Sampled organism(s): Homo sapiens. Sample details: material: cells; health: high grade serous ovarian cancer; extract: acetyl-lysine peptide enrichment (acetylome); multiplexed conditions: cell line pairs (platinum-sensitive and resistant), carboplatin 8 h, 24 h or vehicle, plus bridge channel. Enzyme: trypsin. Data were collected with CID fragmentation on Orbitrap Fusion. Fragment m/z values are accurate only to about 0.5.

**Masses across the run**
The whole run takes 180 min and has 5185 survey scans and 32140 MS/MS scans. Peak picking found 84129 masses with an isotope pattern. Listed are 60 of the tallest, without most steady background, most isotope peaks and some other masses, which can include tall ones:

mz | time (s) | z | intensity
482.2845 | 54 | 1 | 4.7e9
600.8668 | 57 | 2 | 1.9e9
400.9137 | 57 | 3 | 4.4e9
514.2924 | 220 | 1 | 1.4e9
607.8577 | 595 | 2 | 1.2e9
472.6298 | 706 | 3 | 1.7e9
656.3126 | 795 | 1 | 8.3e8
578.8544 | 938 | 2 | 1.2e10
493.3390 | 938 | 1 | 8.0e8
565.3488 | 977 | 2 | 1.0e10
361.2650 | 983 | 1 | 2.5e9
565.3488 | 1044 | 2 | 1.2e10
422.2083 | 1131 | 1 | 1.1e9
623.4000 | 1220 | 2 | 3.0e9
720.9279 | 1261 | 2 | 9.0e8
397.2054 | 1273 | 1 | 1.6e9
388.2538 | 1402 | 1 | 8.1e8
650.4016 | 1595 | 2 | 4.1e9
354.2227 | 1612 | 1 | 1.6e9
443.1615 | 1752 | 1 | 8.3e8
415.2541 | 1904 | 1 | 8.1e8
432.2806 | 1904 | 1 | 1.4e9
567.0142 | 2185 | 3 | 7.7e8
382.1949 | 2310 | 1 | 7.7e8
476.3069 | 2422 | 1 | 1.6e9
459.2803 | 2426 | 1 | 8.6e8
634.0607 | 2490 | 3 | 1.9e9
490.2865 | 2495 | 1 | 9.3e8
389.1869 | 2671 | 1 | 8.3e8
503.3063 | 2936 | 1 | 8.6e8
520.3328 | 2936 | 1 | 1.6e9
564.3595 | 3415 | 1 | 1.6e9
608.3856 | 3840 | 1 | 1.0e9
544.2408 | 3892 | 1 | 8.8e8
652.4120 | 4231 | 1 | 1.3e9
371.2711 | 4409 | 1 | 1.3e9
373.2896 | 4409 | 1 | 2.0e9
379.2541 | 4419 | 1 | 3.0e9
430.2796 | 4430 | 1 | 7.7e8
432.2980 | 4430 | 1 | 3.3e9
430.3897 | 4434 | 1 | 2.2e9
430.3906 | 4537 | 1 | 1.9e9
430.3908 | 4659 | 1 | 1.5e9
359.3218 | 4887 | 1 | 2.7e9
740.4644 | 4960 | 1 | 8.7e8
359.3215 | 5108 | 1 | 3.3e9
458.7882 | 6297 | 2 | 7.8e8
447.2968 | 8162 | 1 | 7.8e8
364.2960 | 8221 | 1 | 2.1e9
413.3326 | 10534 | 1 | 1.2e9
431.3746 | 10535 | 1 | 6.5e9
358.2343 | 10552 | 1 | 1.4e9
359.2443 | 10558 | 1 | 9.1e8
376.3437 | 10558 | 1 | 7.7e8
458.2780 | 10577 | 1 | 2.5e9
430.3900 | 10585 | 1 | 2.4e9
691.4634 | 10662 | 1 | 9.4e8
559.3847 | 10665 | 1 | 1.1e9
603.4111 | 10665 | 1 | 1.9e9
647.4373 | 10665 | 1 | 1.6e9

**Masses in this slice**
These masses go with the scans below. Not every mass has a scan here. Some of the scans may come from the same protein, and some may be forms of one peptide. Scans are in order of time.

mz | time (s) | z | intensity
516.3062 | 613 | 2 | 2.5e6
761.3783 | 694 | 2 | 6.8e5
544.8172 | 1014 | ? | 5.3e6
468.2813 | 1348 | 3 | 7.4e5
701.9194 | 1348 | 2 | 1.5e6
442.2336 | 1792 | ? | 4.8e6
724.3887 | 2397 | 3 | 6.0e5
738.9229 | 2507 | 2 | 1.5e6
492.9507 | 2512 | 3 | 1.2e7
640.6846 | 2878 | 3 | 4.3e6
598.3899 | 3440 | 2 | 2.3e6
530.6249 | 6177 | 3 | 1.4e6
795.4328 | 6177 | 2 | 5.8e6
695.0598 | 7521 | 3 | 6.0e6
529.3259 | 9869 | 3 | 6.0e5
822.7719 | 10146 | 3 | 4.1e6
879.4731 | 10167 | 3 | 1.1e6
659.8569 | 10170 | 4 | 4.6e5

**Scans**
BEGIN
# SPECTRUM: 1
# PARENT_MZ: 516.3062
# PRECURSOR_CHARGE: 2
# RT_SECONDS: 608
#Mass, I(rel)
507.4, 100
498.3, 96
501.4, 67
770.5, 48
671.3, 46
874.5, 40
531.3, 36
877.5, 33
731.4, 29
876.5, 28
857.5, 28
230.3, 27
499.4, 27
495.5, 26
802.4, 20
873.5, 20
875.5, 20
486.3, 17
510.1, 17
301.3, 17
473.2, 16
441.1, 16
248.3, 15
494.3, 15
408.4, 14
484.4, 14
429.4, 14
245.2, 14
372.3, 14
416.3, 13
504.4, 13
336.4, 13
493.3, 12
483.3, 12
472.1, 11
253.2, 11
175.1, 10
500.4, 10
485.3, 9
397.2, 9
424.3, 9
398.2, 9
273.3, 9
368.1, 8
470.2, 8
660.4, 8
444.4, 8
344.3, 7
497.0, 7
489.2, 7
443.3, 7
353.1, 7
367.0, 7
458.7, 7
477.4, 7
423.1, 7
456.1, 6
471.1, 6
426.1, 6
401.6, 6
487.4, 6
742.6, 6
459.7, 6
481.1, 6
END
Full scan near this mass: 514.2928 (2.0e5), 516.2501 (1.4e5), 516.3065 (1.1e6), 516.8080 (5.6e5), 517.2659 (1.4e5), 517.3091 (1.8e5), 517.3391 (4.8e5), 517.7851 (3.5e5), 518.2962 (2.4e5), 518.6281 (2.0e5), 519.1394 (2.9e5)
ID: [+229.1629]-AAEK[+42.0106]VSR, 98%
From: Mediator of DNA damage checkpoint protein 1 (MDC1, Q14676)
Annotation:
m/z 175.1: y1
m/z 245.2: y2-NH3
m/z 273.3: a1
m/z 301.3: b1
m/z 344.3: a2
m/z 372.3: b2
m/z 473.2: a3
m/z 483.3: b3-H2O
m/z 501.4: b3
m/z 507.4: parent-H2O²⁺
m/z 531.3: y4
m/z 660.4: y5
m/z 671.3: b4
m/z 731.4: y6
m/z 742.6: a5
m/z 770.5: b5
m/z 857.5: b6

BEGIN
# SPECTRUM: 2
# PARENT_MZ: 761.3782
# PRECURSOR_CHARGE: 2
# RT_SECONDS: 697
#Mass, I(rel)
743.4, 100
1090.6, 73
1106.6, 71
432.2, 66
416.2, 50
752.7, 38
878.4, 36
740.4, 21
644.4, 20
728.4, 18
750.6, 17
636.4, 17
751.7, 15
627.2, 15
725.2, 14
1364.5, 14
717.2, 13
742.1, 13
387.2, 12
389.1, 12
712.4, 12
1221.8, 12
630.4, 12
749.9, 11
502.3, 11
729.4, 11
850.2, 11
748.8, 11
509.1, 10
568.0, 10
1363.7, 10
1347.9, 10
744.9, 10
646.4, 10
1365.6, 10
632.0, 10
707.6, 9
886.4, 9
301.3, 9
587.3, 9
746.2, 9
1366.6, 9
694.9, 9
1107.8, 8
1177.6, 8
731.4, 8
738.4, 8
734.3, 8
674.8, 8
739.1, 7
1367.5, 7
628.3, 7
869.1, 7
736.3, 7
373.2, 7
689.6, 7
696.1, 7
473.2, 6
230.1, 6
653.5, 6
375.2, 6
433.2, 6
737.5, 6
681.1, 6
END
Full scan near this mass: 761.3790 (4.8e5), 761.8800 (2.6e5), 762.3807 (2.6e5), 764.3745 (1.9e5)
ID: [+229.1629]-ADGYNQPDSK[+42.0106]R, 99%
From: Heterogeneous nuclear ribonucleoprotein Q (SYNCRIP, O60506) (or a close relative)
Annotation:
m/z 301.3: b1
m/z 416.2: b2
m/z 432.2: y3
m/z 433.2: y3 isotope
m/z 473.2: b3
m/z 636.4: b4
m/z 644.4: y5
m/z 752.7: parent-H2O²⁺
m/z 878.4: b6
m/z 886.4: y7
m/z 1090.6: b8
m/z 1106.6: y9
m/z 1107.8: y9 isotope
m/z 1177.6: b9

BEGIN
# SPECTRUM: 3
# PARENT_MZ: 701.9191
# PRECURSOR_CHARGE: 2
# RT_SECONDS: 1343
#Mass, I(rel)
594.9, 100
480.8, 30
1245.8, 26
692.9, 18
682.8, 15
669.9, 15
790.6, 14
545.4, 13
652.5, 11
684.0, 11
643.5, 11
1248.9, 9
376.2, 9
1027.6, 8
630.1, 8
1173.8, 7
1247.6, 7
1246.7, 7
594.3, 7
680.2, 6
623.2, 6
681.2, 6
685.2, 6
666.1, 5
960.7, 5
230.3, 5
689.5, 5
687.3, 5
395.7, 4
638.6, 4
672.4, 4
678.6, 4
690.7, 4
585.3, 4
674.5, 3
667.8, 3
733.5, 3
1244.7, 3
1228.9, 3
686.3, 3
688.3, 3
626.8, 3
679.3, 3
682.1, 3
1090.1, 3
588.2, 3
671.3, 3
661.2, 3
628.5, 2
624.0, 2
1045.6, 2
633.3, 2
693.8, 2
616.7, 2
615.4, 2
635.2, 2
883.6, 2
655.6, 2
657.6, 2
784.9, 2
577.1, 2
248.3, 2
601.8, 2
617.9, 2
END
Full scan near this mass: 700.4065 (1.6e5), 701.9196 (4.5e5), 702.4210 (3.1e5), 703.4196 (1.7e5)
ID: [+42.0106]-GDVEK[+42.0106]GK[+229.1629]K[+229.1629], 99%
From: Cytochrome c (CYCS, P99999)
Annotation:
m/z 376.2: y1
m/z 480.8: y4²⁺
m/z 545.4: y5²⁺
m/z 585.3: a5
m/z 594.9: y6²⁺
m/z 643.5: y7-H2O²⁺
m/z 652.5: y7²⁺ or b6-H2O
m/z 692.9: parent-H2O²⁺
m/z 733.5: y2
m/z 790.6: y3
m/z 960.7: y4
m/z 1027.6: b7

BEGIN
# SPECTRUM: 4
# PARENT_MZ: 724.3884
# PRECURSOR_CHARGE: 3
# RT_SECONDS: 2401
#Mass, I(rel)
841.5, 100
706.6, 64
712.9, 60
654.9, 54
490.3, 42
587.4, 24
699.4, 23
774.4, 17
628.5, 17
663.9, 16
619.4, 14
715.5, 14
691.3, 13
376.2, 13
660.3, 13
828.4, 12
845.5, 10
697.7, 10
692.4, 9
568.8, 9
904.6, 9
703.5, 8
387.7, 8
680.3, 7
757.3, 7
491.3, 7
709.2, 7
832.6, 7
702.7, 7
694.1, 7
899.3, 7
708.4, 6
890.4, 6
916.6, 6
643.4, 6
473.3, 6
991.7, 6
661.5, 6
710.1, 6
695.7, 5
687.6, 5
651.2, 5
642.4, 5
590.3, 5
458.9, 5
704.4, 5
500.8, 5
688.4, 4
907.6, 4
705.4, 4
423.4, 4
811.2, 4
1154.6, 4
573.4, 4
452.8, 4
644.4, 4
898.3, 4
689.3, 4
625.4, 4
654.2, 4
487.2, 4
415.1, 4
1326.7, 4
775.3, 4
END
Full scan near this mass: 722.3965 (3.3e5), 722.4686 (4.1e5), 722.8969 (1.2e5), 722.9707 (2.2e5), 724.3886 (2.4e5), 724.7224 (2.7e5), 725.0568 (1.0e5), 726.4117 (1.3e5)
ID: [+229.1629]-TGQAPGYSYTAANK[+42.0106]NK[+229.1629], 99%
From: Cytochrome c (CYCS, P99999)
Annotation:
m/z 376.2: y1
m/z 473.3: y2-NH3
m/z 490.3: y2
m/z 491.3: y2 isotope
m/z 568.8: b9-H2O²⁺
m/z 587.4: b4
m/z 619.4: b10-H2O²⁺
m/z 628.5: b10²⁺
m/z 642.4: y3-H2O
m/z 643.4: y3-NH3
m/z 654.9: b11-H2O²⁺
m/z 660.3: y3
m/z 663.9: b11²⁺
m/z 699.4: b12²⁺
m/z 774.4: y4
m/z 775.3: y4 isotope
m/z 828.4: y13²⁺ or y5-NH3
m/z 841.5: b14²⁺
m/z 845.5: y5
m/z 904.6: b7
m/z 916.6: y6
m/z 1154.6: b9
m/z 1326.7: b11

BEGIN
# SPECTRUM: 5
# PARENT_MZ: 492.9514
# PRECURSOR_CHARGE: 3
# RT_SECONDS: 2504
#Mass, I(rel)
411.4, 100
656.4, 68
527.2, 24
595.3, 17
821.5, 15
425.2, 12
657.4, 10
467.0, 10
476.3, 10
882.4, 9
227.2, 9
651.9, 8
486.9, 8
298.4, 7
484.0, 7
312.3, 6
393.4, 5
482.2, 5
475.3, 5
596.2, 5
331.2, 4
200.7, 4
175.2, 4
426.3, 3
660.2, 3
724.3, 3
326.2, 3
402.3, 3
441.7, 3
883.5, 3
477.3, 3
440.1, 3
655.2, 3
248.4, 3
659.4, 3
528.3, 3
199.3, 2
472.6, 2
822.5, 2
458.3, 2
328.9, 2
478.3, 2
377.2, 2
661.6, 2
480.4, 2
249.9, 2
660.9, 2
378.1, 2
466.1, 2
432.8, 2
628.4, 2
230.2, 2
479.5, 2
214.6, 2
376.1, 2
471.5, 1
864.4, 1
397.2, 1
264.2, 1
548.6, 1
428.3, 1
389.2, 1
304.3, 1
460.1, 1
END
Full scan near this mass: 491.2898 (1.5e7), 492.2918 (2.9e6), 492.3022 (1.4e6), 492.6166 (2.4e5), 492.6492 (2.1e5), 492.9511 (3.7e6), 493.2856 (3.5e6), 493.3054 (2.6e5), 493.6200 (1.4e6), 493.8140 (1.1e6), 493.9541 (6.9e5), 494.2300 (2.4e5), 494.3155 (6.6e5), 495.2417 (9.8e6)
ID: [+229.1629]-TPVEPEVAIHR, 99%
From: Small ribosomal subunit protein uS10 (RPS20, P60866)
Annotation:
m/z 175.2: y1
m/z 298.4: y5²⁺
m/z 312.3: y2
m/z 331.2: b1
m/z 411.4: y7²⁺
m/z 425.2: y3
m/z 426.3: y3 isotope
m/z 441.7: b6²⁺
m/z 467.0: y8-H2O²⁺ or y8-NH3²⁺
m/z 486.9: parent-H2O³⁺
m/z 527.2: b3 or b8²⁺
m/z 595.3: y5
m/z 596.2: y5 isotope
m/z 651.9: b10²⁺
m/z 656.4: b4
m/z 657.4: b4 isotope
m/z 724.3: y6
m/z 821.5: y7
m/z 822.5: y7 isotope
m/z 882.4: b6
m/z 883.5: b6 isotope

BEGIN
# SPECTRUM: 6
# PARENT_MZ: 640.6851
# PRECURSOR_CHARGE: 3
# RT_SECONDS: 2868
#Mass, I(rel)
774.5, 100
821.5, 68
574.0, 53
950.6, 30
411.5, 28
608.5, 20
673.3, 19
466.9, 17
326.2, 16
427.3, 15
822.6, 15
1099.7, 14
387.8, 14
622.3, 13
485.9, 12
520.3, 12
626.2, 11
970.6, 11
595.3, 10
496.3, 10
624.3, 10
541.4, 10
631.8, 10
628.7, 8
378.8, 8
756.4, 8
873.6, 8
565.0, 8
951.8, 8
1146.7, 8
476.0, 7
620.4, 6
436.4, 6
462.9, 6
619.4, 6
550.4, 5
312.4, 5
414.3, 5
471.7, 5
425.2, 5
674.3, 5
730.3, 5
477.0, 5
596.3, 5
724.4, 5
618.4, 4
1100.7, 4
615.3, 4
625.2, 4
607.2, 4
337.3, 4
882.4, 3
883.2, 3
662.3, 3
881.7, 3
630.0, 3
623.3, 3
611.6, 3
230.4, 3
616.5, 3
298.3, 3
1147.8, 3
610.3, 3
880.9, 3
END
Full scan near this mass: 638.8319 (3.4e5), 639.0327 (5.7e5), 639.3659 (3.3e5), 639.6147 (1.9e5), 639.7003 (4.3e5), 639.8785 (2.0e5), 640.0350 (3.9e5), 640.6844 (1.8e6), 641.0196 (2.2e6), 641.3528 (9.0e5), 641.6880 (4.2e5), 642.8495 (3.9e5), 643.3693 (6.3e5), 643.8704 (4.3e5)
Relative to scan 5, the neutral mass is about 443.20 Da heavier. Shared peaks include that scan's y5, y5²⁺, y6, y7 and y7²⁺. Shifted by that mass, divided by the ion's charge: that scan's b1 to 774.5 (b5 here), b4 to 1099.7 (b8 here), b10²⁺ to 873.6 (b14²⁺ here).
ID: [+229.1629]-DTGK[+42.0106]TPVEPEVAIHR, 99%
From: Small ribosomal subunit protein uS10 (RPS20, P60866)
Annotation:
m/z 298.3: y5²⁺
m/z 337.3: b4²⁺
m/z 387.8: b5²⁺
m/z 411.5: y7²⁺
m/z 436.4: b6²⁺
m/z 466.9: y8-H2O²⁺
m/z 476.0: y8²⁺
m/z 485.9: b7²⁺
m/z 496.3: y4
m/z 541.4: b8-H2O²⁺
m/z 550.4: b8²⁺
m/z 574.0: y10²⁺
m/z 595.3: y5
m/z 596.3: y5 isotope
m/z 624.3: y11²⁺
m/z 673.3: b4
m/z 674.3: b4 isotope
m/z 724.4: y6
m/z 756.4: b5-H2O
m/z 774.5: b5
m/z 821.5: y7
m/z 822.6: y7 isotope
m/z 873.6: b14²⁺
m/z 950.6: y8
m/z 970.6: b7
m/z 1099.7: b8
m/z 1100.7: b8 isotope
m/z 1146.7: y10
m/z 1147.8: y10 isotope

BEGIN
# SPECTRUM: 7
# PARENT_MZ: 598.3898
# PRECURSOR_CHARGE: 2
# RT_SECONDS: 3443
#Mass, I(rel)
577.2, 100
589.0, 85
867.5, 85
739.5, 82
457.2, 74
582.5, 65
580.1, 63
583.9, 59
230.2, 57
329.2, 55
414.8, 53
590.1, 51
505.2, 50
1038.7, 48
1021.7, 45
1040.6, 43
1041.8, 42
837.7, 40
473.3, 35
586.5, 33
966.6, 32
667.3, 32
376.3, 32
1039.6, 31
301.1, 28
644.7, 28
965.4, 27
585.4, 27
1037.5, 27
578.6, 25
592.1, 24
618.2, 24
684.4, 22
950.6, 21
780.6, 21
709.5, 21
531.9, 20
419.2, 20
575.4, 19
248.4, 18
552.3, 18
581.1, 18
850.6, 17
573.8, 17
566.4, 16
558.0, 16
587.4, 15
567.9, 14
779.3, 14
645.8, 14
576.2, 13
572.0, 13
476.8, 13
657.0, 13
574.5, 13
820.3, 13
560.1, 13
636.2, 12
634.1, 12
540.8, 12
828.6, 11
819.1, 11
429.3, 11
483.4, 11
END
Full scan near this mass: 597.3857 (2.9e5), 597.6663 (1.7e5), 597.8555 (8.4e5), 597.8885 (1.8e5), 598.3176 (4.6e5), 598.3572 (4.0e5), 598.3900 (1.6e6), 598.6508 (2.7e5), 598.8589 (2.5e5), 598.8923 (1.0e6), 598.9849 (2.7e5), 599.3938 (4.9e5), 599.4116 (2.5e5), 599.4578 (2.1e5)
ID: [+229.1629]-VQPIK[+42.0106]LAR, 99%
From: Small ribosomal subunit protein eS28 (RPS28, P62857)
Annotation:
m/z 301.1: a1
m/z 329.2: b1
m/z 429.3: a2
m/z 457.2: b2
m/z 667.3: b4
m/z 739.5: y6
m/z 850.6: y7-NH3
m/z 867.5: y7
m/z 950.6: b6
m/z 1021.7: b7

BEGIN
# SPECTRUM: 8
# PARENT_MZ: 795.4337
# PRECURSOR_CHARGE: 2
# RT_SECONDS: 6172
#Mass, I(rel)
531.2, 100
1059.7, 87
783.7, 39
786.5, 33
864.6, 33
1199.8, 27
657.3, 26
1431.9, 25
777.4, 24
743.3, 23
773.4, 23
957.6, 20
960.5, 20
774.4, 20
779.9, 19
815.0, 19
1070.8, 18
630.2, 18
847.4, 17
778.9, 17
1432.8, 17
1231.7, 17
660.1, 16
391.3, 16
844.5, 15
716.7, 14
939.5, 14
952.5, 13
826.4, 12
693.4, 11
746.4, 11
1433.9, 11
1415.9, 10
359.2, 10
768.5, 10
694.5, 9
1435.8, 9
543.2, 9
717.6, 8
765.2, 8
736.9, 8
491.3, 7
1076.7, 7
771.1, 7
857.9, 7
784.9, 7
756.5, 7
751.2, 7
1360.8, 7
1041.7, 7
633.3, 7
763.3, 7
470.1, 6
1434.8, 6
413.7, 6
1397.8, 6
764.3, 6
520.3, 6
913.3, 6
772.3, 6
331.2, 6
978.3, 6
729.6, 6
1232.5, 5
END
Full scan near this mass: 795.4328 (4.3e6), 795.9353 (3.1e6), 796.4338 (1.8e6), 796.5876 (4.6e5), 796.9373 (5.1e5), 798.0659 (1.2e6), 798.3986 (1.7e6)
ID: [+229.1629]-EGDVLTLLESER, 99%
From: Small ribosomal subunit protein eS28 (RPS28, P62857)
Annotation:
m/z 331.2: a1
m/z 359.2: b1
m/z 391.3: y3
m/z 520.3: y4
m/z 531.2: b3
m/z 630.2: b4
m/z 633.3: y5
m/z 729.6: y6-NH3
m/z 743.3: b5
m/z 746.4: y6
m/z 786.5: parent-H2O²⁺
m/z 826.4: b6-H2O
m/z 844.5: b6
m/z 847.4: y7
m/z 939.5: b7-H2O
m/z 957.6: b7
m/z 960.5: y8
m/z 1041.7: y9-H2O
m/z 1059.7: y9
m/z 1070.8: b8
m/z 1199.8: b9
m/z 1231.7: y11
m/z 1232.5: y11 isotope
m/z 1397.8: b11-H2O
m/z 1415.9: b11

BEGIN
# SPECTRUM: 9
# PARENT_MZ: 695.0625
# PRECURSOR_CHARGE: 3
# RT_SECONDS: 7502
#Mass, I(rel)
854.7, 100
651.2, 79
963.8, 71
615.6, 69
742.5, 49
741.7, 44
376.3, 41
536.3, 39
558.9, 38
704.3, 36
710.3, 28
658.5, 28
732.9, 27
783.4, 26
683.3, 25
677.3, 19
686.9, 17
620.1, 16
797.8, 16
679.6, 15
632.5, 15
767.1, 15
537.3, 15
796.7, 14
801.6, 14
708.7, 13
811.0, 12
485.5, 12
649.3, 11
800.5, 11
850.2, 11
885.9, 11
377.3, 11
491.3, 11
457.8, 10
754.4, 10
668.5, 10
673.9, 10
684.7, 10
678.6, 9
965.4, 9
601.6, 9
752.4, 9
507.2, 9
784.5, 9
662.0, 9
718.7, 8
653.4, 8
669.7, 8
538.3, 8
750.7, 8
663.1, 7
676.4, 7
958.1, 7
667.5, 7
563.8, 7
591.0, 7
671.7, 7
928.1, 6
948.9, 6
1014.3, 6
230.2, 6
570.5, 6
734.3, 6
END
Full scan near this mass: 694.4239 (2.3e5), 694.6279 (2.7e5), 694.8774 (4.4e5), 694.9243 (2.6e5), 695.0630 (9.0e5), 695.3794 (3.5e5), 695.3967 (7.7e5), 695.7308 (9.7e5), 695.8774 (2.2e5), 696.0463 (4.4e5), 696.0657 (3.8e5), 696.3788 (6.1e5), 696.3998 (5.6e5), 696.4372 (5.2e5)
ID: unassigned

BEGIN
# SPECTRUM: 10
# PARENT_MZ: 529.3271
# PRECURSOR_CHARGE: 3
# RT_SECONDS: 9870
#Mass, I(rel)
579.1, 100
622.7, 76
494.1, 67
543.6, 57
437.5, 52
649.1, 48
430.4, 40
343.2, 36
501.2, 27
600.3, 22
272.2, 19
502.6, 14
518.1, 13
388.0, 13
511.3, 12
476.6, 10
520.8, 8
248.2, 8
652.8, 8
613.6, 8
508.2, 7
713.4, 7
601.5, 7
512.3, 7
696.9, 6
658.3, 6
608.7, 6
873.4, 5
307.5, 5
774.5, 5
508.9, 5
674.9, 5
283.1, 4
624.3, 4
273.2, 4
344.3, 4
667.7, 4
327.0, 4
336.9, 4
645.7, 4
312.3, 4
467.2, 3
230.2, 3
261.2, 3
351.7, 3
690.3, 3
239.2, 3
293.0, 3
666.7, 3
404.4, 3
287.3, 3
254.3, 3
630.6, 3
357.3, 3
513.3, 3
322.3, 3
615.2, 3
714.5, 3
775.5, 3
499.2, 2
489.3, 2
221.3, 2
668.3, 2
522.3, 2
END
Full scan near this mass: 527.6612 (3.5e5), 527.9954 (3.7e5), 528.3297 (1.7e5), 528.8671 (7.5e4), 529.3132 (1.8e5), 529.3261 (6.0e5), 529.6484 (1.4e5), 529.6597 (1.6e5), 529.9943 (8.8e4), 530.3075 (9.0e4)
ID: [+229.1629]-AAAFLAVLVASAPR, 99%
From: Beta-1,3-galactosyltransferase 6 (B3GALT6, Q96L58)
Annotation:
m/z 272.2: y2
m/z 343.2: y3
m/z 357.3: y7²⁺
m/z 388.0: b6²⁺
m/z 430.4: y4
m/z 437.5: b7²⁺
m/z 494.1: b8²⁺
m/z 501.2: y5
m/z 543.6: b9²⁺
m/z 579.1: b10²⁺
m/z 600.3: y6
m/z 601.5: y6 isotope
m/z 622.7: b11²⁺
m/z 649.1: b12-H2O²⁺
m/z 713.4: y7
m/z 714.5: y7 isotope
m/z 774.5: b6
m/z 775.5: b6 isotope

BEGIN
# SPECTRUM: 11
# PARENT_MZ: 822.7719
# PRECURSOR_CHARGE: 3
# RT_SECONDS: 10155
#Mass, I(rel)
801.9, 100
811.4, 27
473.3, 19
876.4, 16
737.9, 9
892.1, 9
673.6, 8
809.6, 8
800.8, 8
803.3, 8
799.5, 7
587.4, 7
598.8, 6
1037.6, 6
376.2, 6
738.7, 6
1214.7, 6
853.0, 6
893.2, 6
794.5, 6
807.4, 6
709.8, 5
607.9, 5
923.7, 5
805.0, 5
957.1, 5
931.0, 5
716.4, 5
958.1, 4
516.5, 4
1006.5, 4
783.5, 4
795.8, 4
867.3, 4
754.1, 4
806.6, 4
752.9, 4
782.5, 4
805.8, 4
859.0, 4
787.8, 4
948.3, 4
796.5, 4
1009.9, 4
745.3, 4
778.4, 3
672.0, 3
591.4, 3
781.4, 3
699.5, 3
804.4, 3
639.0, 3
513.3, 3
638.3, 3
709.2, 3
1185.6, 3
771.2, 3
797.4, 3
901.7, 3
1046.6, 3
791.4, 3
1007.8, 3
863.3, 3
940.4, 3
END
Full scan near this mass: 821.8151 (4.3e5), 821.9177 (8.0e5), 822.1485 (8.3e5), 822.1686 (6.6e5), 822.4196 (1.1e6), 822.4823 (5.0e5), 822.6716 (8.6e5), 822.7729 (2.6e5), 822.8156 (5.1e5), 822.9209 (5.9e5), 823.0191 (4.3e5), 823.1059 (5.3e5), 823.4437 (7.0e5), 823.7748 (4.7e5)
ID: [+229.1629]-GIIWGEDTLMEYLENPK[+229.1629], 99%
From: Cytochrome c (CYCS, P99999)
Annotation:
m/z 376.2: y1
m/z 473.3: y2
m/z 513.3: b3
m/z 587.4: y3
m/z 673.6: b10²⁺
m/z 716.4: y4
m/z 737.9: b11²⁺
m/z 791.4: y11²⁺
m/z 811.4: y5-H2O
m/z 876.4: b13²⁺
m/z 1214.7: b9

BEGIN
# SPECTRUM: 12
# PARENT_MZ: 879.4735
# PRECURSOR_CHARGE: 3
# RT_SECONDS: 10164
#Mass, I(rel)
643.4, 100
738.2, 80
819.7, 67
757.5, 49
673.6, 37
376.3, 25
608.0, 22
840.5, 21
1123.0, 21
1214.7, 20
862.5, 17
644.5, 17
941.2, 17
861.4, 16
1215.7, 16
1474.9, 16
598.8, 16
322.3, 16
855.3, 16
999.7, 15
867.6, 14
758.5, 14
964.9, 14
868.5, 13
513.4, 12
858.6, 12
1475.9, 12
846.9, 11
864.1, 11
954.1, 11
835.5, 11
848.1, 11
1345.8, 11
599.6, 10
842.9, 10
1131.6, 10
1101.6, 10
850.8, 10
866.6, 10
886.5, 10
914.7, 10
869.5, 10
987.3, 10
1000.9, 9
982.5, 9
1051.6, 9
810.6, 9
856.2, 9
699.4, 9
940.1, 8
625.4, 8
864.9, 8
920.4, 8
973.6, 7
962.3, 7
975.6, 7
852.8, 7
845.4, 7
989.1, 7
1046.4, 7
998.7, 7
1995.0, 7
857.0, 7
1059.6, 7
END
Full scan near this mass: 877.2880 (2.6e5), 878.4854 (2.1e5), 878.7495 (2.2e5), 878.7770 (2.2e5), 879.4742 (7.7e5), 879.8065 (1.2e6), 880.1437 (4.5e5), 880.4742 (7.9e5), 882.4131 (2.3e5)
Against scan 11, the neutral mass is about 170.10 Da heavier. Shared peaks include scan 11's b3, b9, b10²⁺, b11²⁺ and y1. Shifted by that mass: that scan's y2 to 643.4 (y3 here), y3 to 757.5 (y4 here), y4 to 886.5 (y5 here).
ID: [+229.1629]-GIIWGEDTLMEYLENPK[+42.0106]K[+229.1629], 99%
From: Cytochrome c (CYCS, P99999)
Annotation:
m/z 322.3: y3²⁺
m/z 376.3: y1
m/z 513.4: b3
m/z 598.8: b9-H2O²⁺
m/z 608.0: b9²⁺
m/z 625.4: y3-H2O
m/z 643.4: y3
m/z 644.5: y3 isotope
m/z 673.6: b10²⁺
m/z 699.4: b4
m/z 738.2: b11²⁺
m/z 757.5: y4
m/z 758.5: y4 isotope
m/z 810.6: b12-H2O²⁺ or y11-NH3²⁺
m/z 819.7: b12²⁺
m/z 886.5: y5
m/z 941.2: y13²⁺
m/z 999.7: y6
m/z 1046.4: b16²⁺
m/z 1101.6: b8
m/z 1131.6: b17²⁺
m/z 1214.7: b9
m/z 1215.7: b9 isotope
m/z 1345.8: b10
m/z 1474.9: b11
m/z 1475.9: b11 isotope

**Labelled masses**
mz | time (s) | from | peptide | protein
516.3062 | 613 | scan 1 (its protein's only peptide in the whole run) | [+229.1629]-AAEK[+42.0106]VSR | MDC1 (rests on one peptide)
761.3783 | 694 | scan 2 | [+229.1629]-ADGYNQPDSK[+42.0106]R | SYNCRIP (or a close relative)
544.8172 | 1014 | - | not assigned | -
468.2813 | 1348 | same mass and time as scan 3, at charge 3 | [+42.0106]-GDVEK[+42.0106]GK[+229.1629]K[+229.1629] | CYCS
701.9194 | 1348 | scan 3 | [+42.0106]-GDVEK[+42.0106]GK[+229.1629]K[+229.1629] | CYCS
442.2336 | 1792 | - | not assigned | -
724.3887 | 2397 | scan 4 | [+229.1629]-TGQAPGYSYTAANK[+42.0106]NK[+229.1629] | CYCS
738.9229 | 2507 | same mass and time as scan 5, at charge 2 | [+229.1629]-TPVEPEVAIHR | RPS20
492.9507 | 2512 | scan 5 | [+229.1629]-TPVEPEVAIHR | RPS20
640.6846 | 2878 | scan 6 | [+229.1629]-DTGK[+42.0106]TPVEPEVAIHR | RPS20
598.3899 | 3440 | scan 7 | [+229.1629]-VQPIK[+42.0106]LAR | RPS28
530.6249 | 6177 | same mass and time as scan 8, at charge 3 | [+229.1629]-EGDVLTLLESER | RPS28
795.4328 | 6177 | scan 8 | [+229.1629]-EGDVLTLLESER | RPS28
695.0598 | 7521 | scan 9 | not assigned | -
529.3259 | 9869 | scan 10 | [+229.1629]-AAAFLAVLVASAPR | B3GALT6
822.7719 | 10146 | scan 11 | [+229.1629]-GIIWGEDTLMEYLENPK[+229.1629] | CYCS
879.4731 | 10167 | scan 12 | [+229.1629]-GIIWGEDTLMEYLENPK[+42.0106]K[+229.1629] | CYCS
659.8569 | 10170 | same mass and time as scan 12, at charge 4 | [+229.1629]-GIIWGEDTLMEYLENPK[+42.0106]K[+229.1629] | CYCS

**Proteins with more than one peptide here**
- Scans 3, 4, 11 and 12: 4 peptides of Cytochrome c (CYCS, P99999). These scans cover residues 2-9 and 41-74 of its 105 residues.
- Scans 5 and 6: 2 peptides of Small ribosomal subunit protein uS10 (RPS20, P60866). These scans cover residues 5-19 of its 119 residues.
- Scans 7 and 8: 2 peptides of Small ribosomal subunit protein eS28 (RPS28, P62857). These scans cover residues 6-13 and 52-63 of its 69 residues.